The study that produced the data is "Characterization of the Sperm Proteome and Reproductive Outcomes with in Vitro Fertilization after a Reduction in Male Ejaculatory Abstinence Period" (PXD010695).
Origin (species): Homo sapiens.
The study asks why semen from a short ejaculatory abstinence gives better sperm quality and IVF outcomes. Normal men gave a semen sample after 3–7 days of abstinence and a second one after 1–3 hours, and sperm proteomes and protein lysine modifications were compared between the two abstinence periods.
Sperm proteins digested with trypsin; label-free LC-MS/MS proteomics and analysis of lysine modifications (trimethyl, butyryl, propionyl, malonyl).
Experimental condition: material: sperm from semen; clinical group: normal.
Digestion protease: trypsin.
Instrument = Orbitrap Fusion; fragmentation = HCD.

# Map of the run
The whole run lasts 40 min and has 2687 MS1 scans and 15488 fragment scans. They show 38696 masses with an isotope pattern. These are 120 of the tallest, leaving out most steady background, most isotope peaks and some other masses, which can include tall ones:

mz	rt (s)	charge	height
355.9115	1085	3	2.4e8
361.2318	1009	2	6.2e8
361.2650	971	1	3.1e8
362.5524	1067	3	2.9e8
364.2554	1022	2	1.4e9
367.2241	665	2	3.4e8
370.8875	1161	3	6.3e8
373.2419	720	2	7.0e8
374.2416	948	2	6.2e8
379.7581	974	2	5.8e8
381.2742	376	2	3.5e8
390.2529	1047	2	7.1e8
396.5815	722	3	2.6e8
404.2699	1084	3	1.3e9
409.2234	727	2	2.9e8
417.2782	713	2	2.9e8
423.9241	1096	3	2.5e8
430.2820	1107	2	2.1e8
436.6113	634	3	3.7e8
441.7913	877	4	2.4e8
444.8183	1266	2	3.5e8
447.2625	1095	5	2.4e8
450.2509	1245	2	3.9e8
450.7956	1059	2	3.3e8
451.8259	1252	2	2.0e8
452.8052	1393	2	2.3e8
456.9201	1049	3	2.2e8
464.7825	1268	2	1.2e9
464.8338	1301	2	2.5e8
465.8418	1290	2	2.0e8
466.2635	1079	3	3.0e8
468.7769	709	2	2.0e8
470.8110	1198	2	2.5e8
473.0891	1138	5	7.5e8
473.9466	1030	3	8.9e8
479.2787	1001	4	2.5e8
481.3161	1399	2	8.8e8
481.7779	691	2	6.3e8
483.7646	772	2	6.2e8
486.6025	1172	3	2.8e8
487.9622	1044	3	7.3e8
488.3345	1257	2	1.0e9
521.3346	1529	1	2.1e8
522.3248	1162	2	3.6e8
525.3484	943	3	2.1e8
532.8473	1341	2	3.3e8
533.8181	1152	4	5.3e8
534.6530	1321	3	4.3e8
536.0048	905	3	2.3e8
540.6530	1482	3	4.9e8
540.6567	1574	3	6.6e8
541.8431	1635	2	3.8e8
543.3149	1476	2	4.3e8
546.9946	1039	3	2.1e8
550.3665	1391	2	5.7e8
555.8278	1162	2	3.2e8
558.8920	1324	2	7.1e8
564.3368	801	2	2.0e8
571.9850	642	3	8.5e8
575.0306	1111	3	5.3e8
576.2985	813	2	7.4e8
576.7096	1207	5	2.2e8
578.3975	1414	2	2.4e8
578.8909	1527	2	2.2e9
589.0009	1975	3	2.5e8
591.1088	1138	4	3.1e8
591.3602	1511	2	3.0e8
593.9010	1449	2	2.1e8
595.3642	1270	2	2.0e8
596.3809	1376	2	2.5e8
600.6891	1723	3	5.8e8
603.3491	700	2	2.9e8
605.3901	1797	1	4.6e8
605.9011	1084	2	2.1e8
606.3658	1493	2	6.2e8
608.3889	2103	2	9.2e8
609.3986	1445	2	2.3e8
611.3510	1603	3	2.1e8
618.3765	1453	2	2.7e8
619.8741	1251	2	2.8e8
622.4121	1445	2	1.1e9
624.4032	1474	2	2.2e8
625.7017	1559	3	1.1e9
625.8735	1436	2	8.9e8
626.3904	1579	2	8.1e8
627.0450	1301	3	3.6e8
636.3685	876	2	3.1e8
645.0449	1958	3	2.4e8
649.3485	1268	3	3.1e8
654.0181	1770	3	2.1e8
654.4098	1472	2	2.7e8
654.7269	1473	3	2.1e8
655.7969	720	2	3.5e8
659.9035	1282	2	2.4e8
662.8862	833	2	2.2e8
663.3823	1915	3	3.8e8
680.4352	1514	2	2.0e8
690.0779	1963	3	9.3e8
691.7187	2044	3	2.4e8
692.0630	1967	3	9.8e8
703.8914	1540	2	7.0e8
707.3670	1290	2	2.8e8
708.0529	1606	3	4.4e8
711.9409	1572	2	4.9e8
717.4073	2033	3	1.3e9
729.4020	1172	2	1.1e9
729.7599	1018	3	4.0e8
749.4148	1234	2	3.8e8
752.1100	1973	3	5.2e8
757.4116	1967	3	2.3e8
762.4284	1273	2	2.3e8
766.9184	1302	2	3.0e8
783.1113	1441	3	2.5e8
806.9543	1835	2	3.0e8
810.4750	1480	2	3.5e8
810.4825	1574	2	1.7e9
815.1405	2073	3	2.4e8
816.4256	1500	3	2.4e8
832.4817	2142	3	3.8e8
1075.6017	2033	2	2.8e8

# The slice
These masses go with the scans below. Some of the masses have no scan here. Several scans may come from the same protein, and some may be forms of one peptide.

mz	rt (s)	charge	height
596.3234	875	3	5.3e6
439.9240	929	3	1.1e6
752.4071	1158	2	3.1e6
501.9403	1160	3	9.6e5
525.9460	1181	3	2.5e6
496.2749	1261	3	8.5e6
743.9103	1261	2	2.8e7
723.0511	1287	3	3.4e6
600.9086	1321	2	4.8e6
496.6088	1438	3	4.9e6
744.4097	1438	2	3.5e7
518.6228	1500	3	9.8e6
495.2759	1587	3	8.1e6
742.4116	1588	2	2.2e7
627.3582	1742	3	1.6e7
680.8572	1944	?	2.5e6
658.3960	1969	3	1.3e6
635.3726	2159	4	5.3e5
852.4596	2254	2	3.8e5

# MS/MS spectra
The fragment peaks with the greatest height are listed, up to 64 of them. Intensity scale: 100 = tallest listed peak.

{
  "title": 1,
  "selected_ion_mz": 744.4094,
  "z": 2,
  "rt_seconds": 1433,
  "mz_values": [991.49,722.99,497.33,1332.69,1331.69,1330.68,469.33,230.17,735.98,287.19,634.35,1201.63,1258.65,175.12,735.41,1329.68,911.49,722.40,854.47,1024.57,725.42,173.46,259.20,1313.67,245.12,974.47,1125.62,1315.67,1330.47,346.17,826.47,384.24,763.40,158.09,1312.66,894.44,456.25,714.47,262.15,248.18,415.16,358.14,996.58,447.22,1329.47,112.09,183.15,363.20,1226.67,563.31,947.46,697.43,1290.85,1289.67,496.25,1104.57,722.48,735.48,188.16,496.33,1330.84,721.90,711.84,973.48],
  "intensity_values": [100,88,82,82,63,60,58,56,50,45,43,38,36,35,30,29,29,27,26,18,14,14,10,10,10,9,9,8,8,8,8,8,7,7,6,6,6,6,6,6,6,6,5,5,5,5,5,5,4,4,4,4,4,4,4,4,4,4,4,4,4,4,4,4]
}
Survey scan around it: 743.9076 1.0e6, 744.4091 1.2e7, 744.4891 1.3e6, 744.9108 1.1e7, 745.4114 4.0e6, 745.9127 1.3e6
Peaks accounted for: 175.12 [y1]; 262.15 [y2]; 363.20 [y3]; 634.35 [y6]; 763.40 [y7]; 894.44 [y8]; 991.49 [y9]; 496.25 [y9++]; 1104.57 [y10]; 1201.63 [y11]; 287.19 [b1]; 384.24 [b2]; 497.33 [b3]; 725.42 [b5]; 854.47 [b6]; 911.49 [b7]; 1024.57 [b8]; 1125.62 [b9]; 1226.67 [b10]; 158.09 [y1-NH3]; 245.12 [y2-NH3]; 346.17 [y3-NH3]; 447.22 [y4-NH3]; 973.48 [y9-H2O]; 974.47 [y9-NH3]; 259.20 [a1]; 469.33 [a3]; 697.43 [a5]; 826.47 [a6]; 996.58 [a8]; 735.41 [prec-H2O++]; 358.14 [internal PME]; 415.16 [internal PMEG]; 112.09 [imm. R-NH3]; 230.17 [whole tag]
Best hit: (+229.16)-GPIPMEGLTTSR 99%
Source protein: Stabilizer of axonemal microtubules 1 (SAXO1, Q8IYX7)

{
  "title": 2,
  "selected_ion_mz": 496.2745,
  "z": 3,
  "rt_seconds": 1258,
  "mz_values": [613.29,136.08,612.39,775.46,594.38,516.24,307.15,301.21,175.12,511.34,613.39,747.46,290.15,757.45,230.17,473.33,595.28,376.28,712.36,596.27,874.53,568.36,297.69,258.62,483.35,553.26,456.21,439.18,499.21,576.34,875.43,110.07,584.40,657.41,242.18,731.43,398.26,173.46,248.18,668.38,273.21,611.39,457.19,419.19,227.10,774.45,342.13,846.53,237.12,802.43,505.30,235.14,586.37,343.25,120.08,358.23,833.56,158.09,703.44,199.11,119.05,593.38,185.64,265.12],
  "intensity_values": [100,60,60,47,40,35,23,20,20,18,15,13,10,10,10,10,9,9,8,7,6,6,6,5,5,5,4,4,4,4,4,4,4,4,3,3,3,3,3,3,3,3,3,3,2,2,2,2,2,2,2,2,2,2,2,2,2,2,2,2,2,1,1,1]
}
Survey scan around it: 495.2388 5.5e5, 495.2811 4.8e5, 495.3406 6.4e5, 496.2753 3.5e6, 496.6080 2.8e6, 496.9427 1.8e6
Peaks accounted for: 175.12 [y1]; 290.15 [y2]; 419.19 [y3]; 516.24 [y4]; 258.62 [y4++]; 613.29 [y5]; 307.15 [y5++]; 712.36 [y6]; 875.43 [y7]; 301.21 [b1]; 398.26 [b2]; 511.34 [b3]; 612.39 [b4]; 775.46 [b5]; 874.53 [b6]; 158.09 [y1-NH3]; 499.21 [y4-NH3]; 595.28 [y5-H2O]; 596.27 [y5-NH3]; 594.38 [b4-H2O]; 757.45 [b5-H2O]; 273.21 [a1]; 483.35 [a3]; 584.40 [a4]; 747.46 [a5]; 846.53 [a6]; 199.11 [internal PE-CO]; 227.10 [internal PE]; 237.12 [internal TY-CO]; 265.12 [internal TY]; 342.13 [internal PED]; 439.18 [internal PPED]; 136.08 [imm. Y]; 230.17 [whole tag]
Best hit: (+229.16)-APITYVPPEDR 99%
Source protein: Stabilizer of axonemal microtubules 1 (SAXO1, Q8IYX7)

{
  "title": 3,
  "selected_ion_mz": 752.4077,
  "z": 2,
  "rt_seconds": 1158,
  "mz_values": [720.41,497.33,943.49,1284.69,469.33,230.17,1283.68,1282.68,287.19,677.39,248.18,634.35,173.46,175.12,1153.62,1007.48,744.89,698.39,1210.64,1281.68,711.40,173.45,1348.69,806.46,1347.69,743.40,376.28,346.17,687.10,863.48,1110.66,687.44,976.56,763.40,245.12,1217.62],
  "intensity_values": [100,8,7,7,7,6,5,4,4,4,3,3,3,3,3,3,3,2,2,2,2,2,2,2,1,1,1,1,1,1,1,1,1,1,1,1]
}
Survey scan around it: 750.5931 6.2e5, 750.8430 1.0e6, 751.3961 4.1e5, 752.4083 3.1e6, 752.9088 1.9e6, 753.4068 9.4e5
Relative to scan 1, the neutral mass is about 16.00 Da heavier. Shared peaks include scan 1's b1, b3, y1, y6 and y7. Shifted by that mass: scan 1's y9 to 1007.48, y11 to 1217.62.
Peaks accounted for: 175.12 [y1]; 634.35 [y6]; 763.40 [y7]; 1007.48 [y9]; 1217.62 [y11]; 287.19 [b1]; 497.33 [b3]; 245.12 [y2-NH3]; 346.17 [y3-NH3]; 943.49 [y9-CH4SO]; 1153.62 [y11-CH4SO]; 806.46 [b6-CH4SO]; 863.48 [b7-CH4SO]; 976.56 [b8-CH4SO]; 469.33 [a3]; 720.41 [prec-CH4SO++]; 743.40 [prec-H2O++]; 230.17 [whole tag]
Best hit: (+229.16)-GPIPM(+15.99)EGLTTSR 90%
Source protein: Stabilizer of axonemal microtubules 1 (SAXO1, Q8IYX7)

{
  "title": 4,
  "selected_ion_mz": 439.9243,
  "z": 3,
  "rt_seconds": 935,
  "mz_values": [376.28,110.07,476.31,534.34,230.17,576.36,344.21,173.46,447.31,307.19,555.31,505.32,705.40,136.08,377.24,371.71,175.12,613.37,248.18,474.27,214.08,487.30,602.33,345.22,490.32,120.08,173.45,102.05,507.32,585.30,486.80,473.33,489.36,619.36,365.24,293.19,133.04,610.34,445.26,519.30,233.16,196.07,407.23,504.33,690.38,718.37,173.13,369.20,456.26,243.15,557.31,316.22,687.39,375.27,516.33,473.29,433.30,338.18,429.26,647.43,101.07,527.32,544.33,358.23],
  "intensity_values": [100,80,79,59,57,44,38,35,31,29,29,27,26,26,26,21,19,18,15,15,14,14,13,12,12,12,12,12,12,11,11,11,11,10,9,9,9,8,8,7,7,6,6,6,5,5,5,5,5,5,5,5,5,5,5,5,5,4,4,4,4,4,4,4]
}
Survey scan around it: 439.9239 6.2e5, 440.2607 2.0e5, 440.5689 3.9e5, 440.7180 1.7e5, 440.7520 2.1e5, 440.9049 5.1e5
Peaks accounted for: 376.28 [y1]; 505.32 [y2]; 576.36 [y3]; 705.40 [y4]; 377.24 [b1]; 476.31 [b2]; 613.37 [b3]; 307.19 [b3++]; 371.71 [b4++]; 407.23 [b5++]; 487.30 [y2-H2O]; 687.39 [y4-H2O]; 102.05 [imm. E]; 110.07 [imm. H]; 120.08 [imm. F]; 230.17 [whole tag]
Best hit: (+229.16)-FVHEAEK(+229.16) 99%
Source protein: Stabilizer of axonemal microtubules 1 (SAXO1, Q8IYX7)
Likely co-fragmented peptide: (+229.16)-GGPNYQEGLR [z=3] - 175.12 [y1]; 344.21 [b2]; 345.22 [y3]; 474.27 [y4]; 555.31 [b4]; 602.33 [y5]; 718.37 [b5]

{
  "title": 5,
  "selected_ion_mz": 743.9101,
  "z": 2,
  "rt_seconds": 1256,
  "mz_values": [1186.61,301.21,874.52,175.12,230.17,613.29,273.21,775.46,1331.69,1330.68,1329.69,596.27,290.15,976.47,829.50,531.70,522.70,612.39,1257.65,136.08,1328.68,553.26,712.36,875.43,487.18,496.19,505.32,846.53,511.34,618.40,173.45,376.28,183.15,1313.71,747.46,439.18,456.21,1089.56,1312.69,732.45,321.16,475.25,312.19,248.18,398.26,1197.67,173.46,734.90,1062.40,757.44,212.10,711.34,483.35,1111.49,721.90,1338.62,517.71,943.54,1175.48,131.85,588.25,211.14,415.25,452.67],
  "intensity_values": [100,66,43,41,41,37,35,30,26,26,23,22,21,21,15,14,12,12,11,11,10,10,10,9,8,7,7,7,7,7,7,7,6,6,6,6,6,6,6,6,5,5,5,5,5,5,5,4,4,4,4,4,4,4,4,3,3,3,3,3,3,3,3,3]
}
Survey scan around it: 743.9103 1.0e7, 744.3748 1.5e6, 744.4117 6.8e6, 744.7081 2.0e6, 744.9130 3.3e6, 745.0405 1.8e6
The same neutral mass as scan 2, at another charge and at about the same time. Recurring here: scan 2's b4, b5, b6, y1, y2, y5, y6 and y7.
Peaks accounted for: 175.12 [y1]; 290.15 [y2]; 613.29 [y5]; 712.36 [y6]; 875.43 [y7]; 976.47 [y8]; 1089.56 [y9]; 1186.61 [y10]; 301.21 [b1]; 398.26 [b2]; 511.34 [b3]; 612.39 [b4]; 775.46 [b5]; 874.52 [b6]; 1197.67 [b9]; 1312.69 [b10]; 596.27 [y5-NH3]; 757.44 [b5-H2O]; 273.21 [a1]; 483.35 [a3]; 747.46 [a5]; 846.53 [a6]; 734.90 [prec-H2O++]; 183.15 [internal PI-CO]; 211.14 [internal PI]; 312.19 [internal PIT]; 439.18 [internal PPED]; 475.25 [internal PITY]; 136.08 [imm. Y]; 230.17 [whole tag]
Best hit: (+229.16)-APITYVPPEDR 99%
Source protein: Stabilizer of axonemal microtubules 1 (SAXO1, Q8IYX7)

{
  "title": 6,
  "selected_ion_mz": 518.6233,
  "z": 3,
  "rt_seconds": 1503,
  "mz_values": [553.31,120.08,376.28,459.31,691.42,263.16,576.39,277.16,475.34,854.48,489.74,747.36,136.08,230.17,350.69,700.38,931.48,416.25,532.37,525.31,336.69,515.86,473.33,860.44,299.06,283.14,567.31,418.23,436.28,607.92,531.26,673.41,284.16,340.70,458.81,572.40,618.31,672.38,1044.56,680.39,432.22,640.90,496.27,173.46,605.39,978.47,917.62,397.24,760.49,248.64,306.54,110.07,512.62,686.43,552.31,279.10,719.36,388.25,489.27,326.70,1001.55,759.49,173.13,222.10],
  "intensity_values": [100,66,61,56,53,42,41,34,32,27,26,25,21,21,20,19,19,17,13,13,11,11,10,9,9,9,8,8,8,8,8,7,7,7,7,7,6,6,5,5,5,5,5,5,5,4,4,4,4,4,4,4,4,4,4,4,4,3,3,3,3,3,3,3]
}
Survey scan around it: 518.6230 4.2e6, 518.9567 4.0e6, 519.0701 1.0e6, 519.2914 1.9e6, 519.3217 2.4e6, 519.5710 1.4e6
Peaks accounted for: 376.28 [y1]; 475.34 [y2]; 576.39 [y3]; 691.42 [y4]; 854.48 [y5]; 1001.55 [y6]; 416.25 [b1]; 553.31 [b2]; 277.16 [b2++]; 700.38 [b3]; 350.69 [b3++]; 432.22 [b4++]; 978.47 [b5]; 489.74 [b5++]; 673.41 [y4-H2O]; 531.26 [b6-H2O++]; 388.25 [a1]; 525.31 [a2]; 672.38 [a3]; 512.62 [prec-H2O+++]; 279.10 [internal YD]; 110.07 [imm. H]; 120.08 [imm. F]; 136.08 [imm. Y]; 230.17 [whole tag]
Best hit: (+229.16)-WHFYDTVK(+229.16) 99%
Source protein: Succinate dehydrogenase [ubiquinone] flavoprotein subunit, mitochondrial (SDHA, P31040)
Likely co-fragmented peptide: (+229.16)-VC(+57.02)EEIAIIPSK(+229.16)K(+229.16) [z=4] - 489.27 [b2]; 747.36 [b4]; 860.44 [b5]; 917.62 [y4]; 931.48 [b6]; 1044.56 [b7]

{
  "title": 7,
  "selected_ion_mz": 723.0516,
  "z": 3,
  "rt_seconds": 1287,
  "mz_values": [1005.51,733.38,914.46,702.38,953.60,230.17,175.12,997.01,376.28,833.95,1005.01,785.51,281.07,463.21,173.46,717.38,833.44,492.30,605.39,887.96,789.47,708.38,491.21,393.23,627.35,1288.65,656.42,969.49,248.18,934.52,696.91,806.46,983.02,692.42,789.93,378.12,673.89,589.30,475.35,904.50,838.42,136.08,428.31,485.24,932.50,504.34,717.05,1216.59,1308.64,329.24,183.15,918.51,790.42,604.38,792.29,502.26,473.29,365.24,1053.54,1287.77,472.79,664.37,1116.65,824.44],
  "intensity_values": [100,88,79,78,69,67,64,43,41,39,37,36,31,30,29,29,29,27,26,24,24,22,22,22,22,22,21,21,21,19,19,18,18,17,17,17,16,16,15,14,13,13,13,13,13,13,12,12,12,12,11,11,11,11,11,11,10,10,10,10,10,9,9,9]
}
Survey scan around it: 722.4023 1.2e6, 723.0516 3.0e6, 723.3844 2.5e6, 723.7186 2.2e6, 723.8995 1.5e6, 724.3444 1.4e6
Peaks accounted for: 175.12 [y1]; 502.26 [y4]; 589.30 [y5]; 702.38 [y6]; 914.46 [y8]; 838.42 [y14++]; 887.96 [y15++]; 393.23 [b1]; 492.30 [b2]; 605.39 [b3]; 692.42 [b4]; 806.46 [b5]; 934.52 [b6]; 627.35 [b8++]; 733.38 [b10++]; 789.93 [b11++]; 833.44 [b12++]; 932.50 [b14++]; 997.01 [b15++]; 485.24 [y4-NH3]; 1053.54 [y9-NH3]; 1216.59 [y10-NH3]; 824.44 [b12-H2O++]; 365.24 [a1]; 717.05 [prec-H2O+++]; 717.38 [prec-NH3+++]; 136.08 [imm. Y]; 230.17 [whole tag]; 833.95 [b12++ M+1]
Best hit: (+229.16)-YVLSNQYRPDISPTER 99%
Source protein: Afadin (AFDN, P55196)

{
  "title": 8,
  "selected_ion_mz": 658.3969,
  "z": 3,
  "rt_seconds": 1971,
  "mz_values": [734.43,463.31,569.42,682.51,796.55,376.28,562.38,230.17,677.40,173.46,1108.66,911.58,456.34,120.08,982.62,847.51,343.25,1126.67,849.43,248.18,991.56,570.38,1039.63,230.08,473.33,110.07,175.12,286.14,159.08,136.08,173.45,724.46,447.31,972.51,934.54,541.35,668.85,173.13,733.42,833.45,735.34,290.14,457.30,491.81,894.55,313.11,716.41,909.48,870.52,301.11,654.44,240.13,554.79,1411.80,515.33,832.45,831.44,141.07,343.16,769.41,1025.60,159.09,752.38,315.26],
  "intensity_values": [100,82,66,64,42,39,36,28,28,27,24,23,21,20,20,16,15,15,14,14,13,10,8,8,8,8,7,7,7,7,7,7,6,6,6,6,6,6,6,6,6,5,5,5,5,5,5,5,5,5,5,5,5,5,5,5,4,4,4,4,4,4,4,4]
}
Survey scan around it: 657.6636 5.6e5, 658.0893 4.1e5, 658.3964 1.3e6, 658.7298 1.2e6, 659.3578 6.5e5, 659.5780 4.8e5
Peaks accounted for: 376.28 [y1]; 463.31 [y2]; 562.38 [y3]; 677.40 [y4]; 734.43 [y5]; 847.51 [y6]; 934.54 [y7]; 991.56 [y8]; 343.25 [b1]; 456.34 [b2]; 569.42 [b3]; 682.51 [b4]; 796.55 [b5]; 911.58 [b6]; 982.62 [b7]; 1039.63 [b8]; 1126.67 [b9]; 1411.80 [b12]; 716.41 [y5-H2O]; 894.55 [b6-NH3]; 1108.66 [b9-H2O]; 315.26 [a1]; 230.08 [internal NN(+0.98)]; 286.14 [internal LGD]; 301.11 [internal NN(+0.98)A]; 343.16 [internal INN(+0.98)]; 230.17 [whole tag]
Best hit: (+229.16)-LLLINN(+0.98)AGSLGDVSK(+229.16) 98%
Source protein: Sepiapterin reductase (SPR, P35270)

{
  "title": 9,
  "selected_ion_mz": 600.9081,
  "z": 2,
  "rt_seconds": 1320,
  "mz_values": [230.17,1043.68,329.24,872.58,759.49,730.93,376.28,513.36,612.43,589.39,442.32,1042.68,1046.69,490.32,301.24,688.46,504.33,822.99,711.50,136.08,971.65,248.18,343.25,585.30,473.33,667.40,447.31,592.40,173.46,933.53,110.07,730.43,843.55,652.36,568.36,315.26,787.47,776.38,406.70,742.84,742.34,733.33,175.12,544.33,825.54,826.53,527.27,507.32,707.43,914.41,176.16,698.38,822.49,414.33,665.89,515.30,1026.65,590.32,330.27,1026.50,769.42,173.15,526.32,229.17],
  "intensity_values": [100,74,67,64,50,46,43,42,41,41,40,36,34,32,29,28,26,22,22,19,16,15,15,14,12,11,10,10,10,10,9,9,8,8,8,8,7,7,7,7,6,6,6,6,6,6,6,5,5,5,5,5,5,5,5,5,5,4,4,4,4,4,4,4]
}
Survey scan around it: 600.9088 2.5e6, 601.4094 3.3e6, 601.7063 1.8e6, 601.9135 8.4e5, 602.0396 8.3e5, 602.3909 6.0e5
Peaks accounted for: 376.28 [y1]; 490.32 [y2]; 589.39 [y3]; 688.46 [y4]; 759.49 [y5]; 872.58 [y6]; 329.24 [b1]; 442.32 [b2]; 513.36 [b3]; 612.43 [b4]; 711.50 [b5]; 825.54 [b6]; 301.24 [a1]; 414.33 [a2]; 592.40 [prec-NH3++]; 230.17 [whole tag]
Best hit: (+229.16)-VIAVVNK(+229.16) 99%
Source protein: Afadin (AFDN, P55196)

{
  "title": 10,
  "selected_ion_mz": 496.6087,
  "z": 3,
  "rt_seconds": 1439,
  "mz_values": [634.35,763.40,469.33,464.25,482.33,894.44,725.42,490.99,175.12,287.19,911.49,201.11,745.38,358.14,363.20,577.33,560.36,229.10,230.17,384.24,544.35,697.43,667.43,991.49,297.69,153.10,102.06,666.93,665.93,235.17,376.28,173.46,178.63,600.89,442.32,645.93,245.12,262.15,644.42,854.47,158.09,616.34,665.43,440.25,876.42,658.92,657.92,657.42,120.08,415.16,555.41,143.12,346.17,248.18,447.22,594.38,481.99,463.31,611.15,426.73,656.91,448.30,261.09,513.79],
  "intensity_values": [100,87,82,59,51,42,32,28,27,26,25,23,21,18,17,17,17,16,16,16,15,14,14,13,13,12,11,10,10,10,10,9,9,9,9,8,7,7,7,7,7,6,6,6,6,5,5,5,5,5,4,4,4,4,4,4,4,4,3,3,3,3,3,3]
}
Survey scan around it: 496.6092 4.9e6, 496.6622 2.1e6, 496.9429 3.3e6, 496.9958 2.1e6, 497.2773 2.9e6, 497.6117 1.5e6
The same neutral mass as scan 1, in a different charge state and at about the same time. Recurring here: scan 1's b7, y1, y2, y3, y6, y7, y8 and y9.
Peaks accounted for: 175.12 [y1]; 262.15 [y2]; 363.20 [y3]; 464.25 [y4]; 577.33 [y5]; 634.35 [y6]; 763.40 [y7]; 894.44 [y8]; 991.49 [y9]; 287.19 [b1]; 384.24 [b2]; 594.38 [b4]; 725.42 [b5]; 854.47 [b6]; 911.49 [b7]; 158.09 [y1-NH3]; 245.12 [y2-NH3]; 346.17 [y3-NH3]; 447.22 [y4-NH3]; 616.34 [y6-H2O]; 745.38 [y7-H2O]; 876.42 [y8-H2O]; 469.33 [a3]; 697.43 [a5]; 201.11 [internal PM-CO]; 229.10 [internal PM]; 261.09 [internal ME]; 358.14 [internal PME]; 415.16 [internal PMEG]; 102.06 [imm. E]; 230.17 [whole tag]
Best hit: (+229.16)-GPIPMEGLTTSR 99%
Source protein: Stabilizer of axonemal microtubules 1 (SAXO1, Q8IYX7)

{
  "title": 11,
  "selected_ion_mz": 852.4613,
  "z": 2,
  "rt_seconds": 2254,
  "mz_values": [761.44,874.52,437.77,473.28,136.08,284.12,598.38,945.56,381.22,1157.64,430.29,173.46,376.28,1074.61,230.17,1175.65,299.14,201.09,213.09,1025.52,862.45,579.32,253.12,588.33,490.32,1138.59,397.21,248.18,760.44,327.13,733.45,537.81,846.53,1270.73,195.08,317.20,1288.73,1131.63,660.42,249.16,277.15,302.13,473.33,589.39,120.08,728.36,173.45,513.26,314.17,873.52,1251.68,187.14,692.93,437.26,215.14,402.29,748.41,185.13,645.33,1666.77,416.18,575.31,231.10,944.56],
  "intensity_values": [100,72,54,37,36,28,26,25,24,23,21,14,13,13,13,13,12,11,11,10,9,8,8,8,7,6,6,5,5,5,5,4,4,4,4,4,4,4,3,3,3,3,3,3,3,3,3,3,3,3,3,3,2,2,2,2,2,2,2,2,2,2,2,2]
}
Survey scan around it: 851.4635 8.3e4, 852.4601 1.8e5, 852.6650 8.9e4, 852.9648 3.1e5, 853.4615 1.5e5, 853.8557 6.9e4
Peaks accounted for: 253.12 [y2]; 416.18 [y3]; 317.20 [b1]; 430.29 [b2]; 598.38 [b4]; 761.44 [b5]; 874.52 [b6]; 945.56 [b7]; 1074.61 [b8]; 1175.65 [b9]; 1288.73 [b10]; 1157.64 [b9-H2O]; 1270.73 [b10-H2O]; 402.29 [a2]; 733.45 [a5]; 846.53 [a6]; 185.13 [internal LA]; 187.14 [internal TL-CO]; 201.09 [internal AE]; 213.09 [internal ET-H2O]; 215.14 [internal TL]; 231.10 [internal ET]; 249.16 [internal YL-CO]; 277.15 [internal YL]; 284.12 [internal AET-H2O]; 299.14 [internal YY-CO]; 302.13 [internal AET]; 314.17 [internal LAE]; 327.13 [internal YY]; 645.33 [internal PAYLAE]; 136.08 [imm. Y]; 230.17 [whole tag]
Best hit: (+229.16)-SIPAYLAETLYYA 99%
Source protein: Annexin A5 (ANXA5, P08758)

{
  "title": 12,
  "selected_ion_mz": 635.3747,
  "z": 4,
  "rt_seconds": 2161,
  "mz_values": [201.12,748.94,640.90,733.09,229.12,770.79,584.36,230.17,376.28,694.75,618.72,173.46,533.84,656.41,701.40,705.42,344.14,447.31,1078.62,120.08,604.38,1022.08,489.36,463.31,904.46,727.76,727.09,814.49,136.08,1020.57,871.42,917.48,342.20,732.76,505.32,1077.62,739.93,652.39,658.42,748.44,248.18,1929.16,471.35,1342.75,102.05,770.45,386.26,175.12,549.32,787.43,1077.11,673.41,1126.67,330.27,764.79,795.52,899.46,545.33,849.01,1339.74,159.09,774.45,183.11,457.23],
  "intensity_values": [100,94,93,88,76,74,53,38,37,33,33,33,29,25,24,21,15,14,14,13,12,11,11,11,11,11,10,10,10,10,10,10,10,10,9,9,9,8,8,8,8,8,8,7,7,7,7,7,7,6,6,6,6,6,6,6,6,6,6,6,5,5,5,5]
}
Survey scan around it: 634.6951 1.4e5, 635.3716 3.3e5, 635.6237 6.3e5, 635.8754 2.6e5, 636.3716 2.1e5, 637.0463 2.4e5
Peaks accounted for: 376.28 [y1]; 505.32 [y2]; 652.39 [y3]; 533.84 [y5++]; 584.36 [y6++]; 640.90 [y7++]; 705.42 [y8++]; 748.94 [y9++]; 618.72 [y10+++]; 656.41 [y11+++]; 694.75 [y12+++]; 733.09 [y13+++]; 770.79 [y14+++]; 229.12 [b2]; 342.20 [b3]; 457.23 [b4]; 739.93 [y9-H2O++]; 201.12 [a2]; 344.14 [internal LDD]; 471.35 [internal LK(+229.16)]; 673.41 [internal DLK(+229.16)S]; 701.40 [internal DDLK(+229.16)]; 102.05 [imm. E]; 120.08 [imm. F]; 230.17 [whole tag]
Best hit: DLLDDLK(+229.16)SELTGK(+229.16)FEK(+229.16) 99%
Source protein: Annexin A5 (ANXA5, P08758)

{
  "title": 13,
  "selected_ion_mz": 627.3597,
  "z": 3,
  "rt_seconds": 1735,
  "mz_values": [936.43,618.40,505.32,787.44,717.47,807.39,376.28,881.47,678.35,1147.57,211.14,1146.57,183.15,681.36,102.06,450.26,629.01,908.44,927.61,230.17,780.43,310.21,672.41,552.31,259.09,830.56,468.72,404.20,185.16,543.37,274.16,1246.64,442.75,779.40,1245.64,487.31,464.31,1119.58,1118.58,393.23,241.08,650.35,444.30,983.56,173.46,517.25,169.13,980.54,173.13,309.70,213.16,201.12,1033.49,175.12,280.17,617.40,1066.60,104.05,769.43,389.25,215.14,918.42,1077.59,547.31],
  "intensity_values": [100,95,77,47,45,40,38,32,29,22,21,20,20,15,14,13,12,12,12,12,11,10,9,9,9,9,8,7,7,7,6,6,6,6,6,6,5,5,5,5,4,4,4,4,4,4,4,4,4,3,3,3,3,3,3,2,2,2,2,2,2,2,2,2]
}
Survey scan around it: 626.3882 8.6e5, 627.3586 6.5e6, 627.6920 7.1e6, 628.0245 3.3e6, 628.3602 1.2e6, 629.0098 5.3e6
Peaks accounted for: none made
Best hit: unknown

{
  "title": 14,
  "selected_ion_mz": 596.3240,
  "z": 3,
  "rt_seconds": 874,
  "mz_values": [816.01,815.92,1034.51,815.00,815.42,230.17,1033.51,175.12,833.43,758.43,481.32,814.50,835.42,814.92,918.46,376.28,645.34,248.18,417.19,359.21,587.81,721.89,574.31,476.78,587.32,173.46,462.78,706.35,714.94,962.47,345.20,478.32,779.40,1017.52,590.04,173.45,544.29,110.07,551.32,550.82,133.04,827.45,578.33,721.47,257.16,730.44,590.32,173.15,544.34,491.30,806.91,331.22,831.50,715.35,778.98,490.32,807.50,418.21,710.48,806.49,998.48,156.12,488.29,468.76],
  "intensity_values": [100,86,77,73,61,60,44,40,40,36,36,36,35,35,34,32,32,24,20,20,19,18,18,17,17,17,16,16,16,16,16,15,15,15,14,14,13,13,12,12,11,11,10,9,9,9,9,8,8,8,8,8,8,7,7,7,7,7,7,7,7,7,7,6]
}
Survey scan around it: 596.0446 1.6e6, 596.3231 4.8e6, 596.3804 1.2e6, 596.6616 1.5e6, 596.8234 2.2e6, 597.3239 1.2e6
Peaks accounted for: 376.28 [y1]; 491.30 [y2]; 578.33 [y3]; 835.42 [y5]; 418.21 [y5++]; 998.48 [y6]; 721.89 [y8++]; 345.20 [b1]; 476.78 [b4++]; 706.35 [b8++]; 590.32 [prec-H2O+++]; 133.04 [imm. C(cam)]; 230.17 [whole tag]
Best hit: (+229.16)-DSK(+229.16)YPC(+57.02)SDK(+229.16) 90%
Source protein: Stabilizer of axonemal microtubules 1 (SAXO1, Q8IYX7)

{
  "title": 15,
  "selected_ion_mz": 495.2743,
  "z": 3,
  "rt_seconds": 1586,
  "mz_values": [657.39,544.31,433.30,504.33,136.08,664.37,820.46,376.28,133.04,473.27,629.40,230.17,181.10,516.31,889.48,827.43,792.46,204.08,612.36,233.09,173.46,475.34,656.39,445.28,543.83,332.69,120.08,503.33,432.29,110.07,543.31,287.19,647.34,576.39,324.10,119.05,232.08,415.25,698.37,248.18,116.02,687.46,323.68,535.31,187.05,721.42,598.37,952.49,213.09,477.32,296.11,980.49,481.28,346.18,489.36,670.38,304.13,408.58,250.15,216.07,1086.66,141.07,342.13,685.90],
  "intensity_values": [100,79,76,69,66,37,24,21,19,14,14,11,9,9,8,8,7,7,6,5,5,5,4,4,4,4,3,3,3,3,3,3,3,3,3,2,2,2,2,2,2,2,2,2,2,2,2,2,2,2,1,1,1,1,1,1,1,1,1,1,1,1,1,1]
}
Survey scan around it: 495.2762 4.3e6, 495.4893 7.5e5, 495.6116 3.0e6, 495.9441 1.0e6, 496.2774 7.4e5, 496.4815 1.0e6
Peaks accounted for: 376.28 [y1]; 433.30 [y2]; 504.33 [y3]; 664.37 [y4]; 332.69 [y4++]; 827.43 [y5]; 287.19 [b1]; 473.27 [b2]; 544.31 [b3]; 657.39 [b4]; 820.46 [b5]; 980.49 [b6]; 647.34 [y4-NH3]; 445.28 [a2]; 516.31 [a3]; 629.40 [a4]; 792.46 [a5]; 952.49 [a6]; 204.08 [internal C(+57.02)A-CO]; 232.08 [internal C(+57.02)A]; 296.11 [internal YC(+57.02)-CO]; 324.10 [internal YC(+57.02)]; 133.04 [imm. C(cam)]; 136.08 [imm. Y]; 230.17 [whole tag]
Best hit: (+229.16)-GWALYC(+57.02)AGK(+229.16) 99%
Source protein: Sepiapterin reductase (SPR, P35270)

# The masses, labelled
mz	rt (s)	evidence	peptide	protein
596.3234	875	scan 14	(+229.16)-DSK(+229.16)YPC(+57.02)SDK(+229.16)	SAXO1
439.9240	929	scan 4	(+229.16)-FVHEAEK(+229.16)	SAXO1
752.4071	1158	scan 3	(+229.16)-GPIPM(+15.99)EGLTTSR	SAXO1
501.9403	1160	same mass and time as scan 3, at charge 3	(+229.16)-GPIPM(+15.99)EGLTTSR	SAXO1
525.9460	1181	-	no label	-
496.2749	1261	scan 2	(+229.16)-APITYVPPEDR	SAXO1
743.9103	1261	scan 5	(+229.16)-APITYVPPEDR	SAXO1
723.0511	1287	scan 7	(+229.16)-YVLSNQYRPDISPTER	AFDN
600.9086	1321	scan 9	(+229.16)-VIAVVNK(+229.16)	AFDN
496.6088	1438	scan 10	(+229.16)-GPIPMEGLTTSR	SAXO1
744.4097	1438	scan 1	(+229.16)-GPIPMEGLTTSR	SAXO1
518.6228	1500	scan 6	(+229.16)-WHFYDTVK(+229.16)	SDHA
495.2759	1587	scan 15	(+229.16)-GWALYC(+57.02)AGK(+229.16)	SPR
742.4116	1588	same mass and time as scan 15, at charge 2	(+229.16)-GWALYC(+57.02)AGK(+229.16)	SPR
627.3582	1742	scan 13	no label	-
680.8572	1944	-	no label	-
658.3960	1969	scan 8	(+229.16)-LLLINN(+0.98)AGSLGDVSK(+229.16)	SPR
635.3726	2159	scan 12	DLLDDLK(+229.16)SELTGK(+229.16)FEK(+229.16)	ANXA5
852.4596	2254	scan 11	(+229.16)-SIPAYLAETLYYA	ANXA5

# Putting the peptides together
- Scans 1, 2, 3, 4, 5, 10 and 14: 4 peptides of Stabilizer of axonemal microtubules 1 (SAXO1, Q8IYX7). These scans cover residues 62-73, 124-132, 220-226 and 290-300 of its 474 residues.
- Scans 7 and 9: 2 peptides of Afadin (AFDN, P55196). These scans cover residues 644-659 and 663-669 of its 1824 residues.
- Scans 8 and 15: 2 peptides of Sepiapterin reductase (SPR, P35270). These scans cover residues 95-109 and 166-174 of its 261 residues.
- Scans 11 and 12: 2 peptides of Annexin A5 (ANXA5, P08758). These scans cover residues 64-79 and 246-258 of its 320 residues.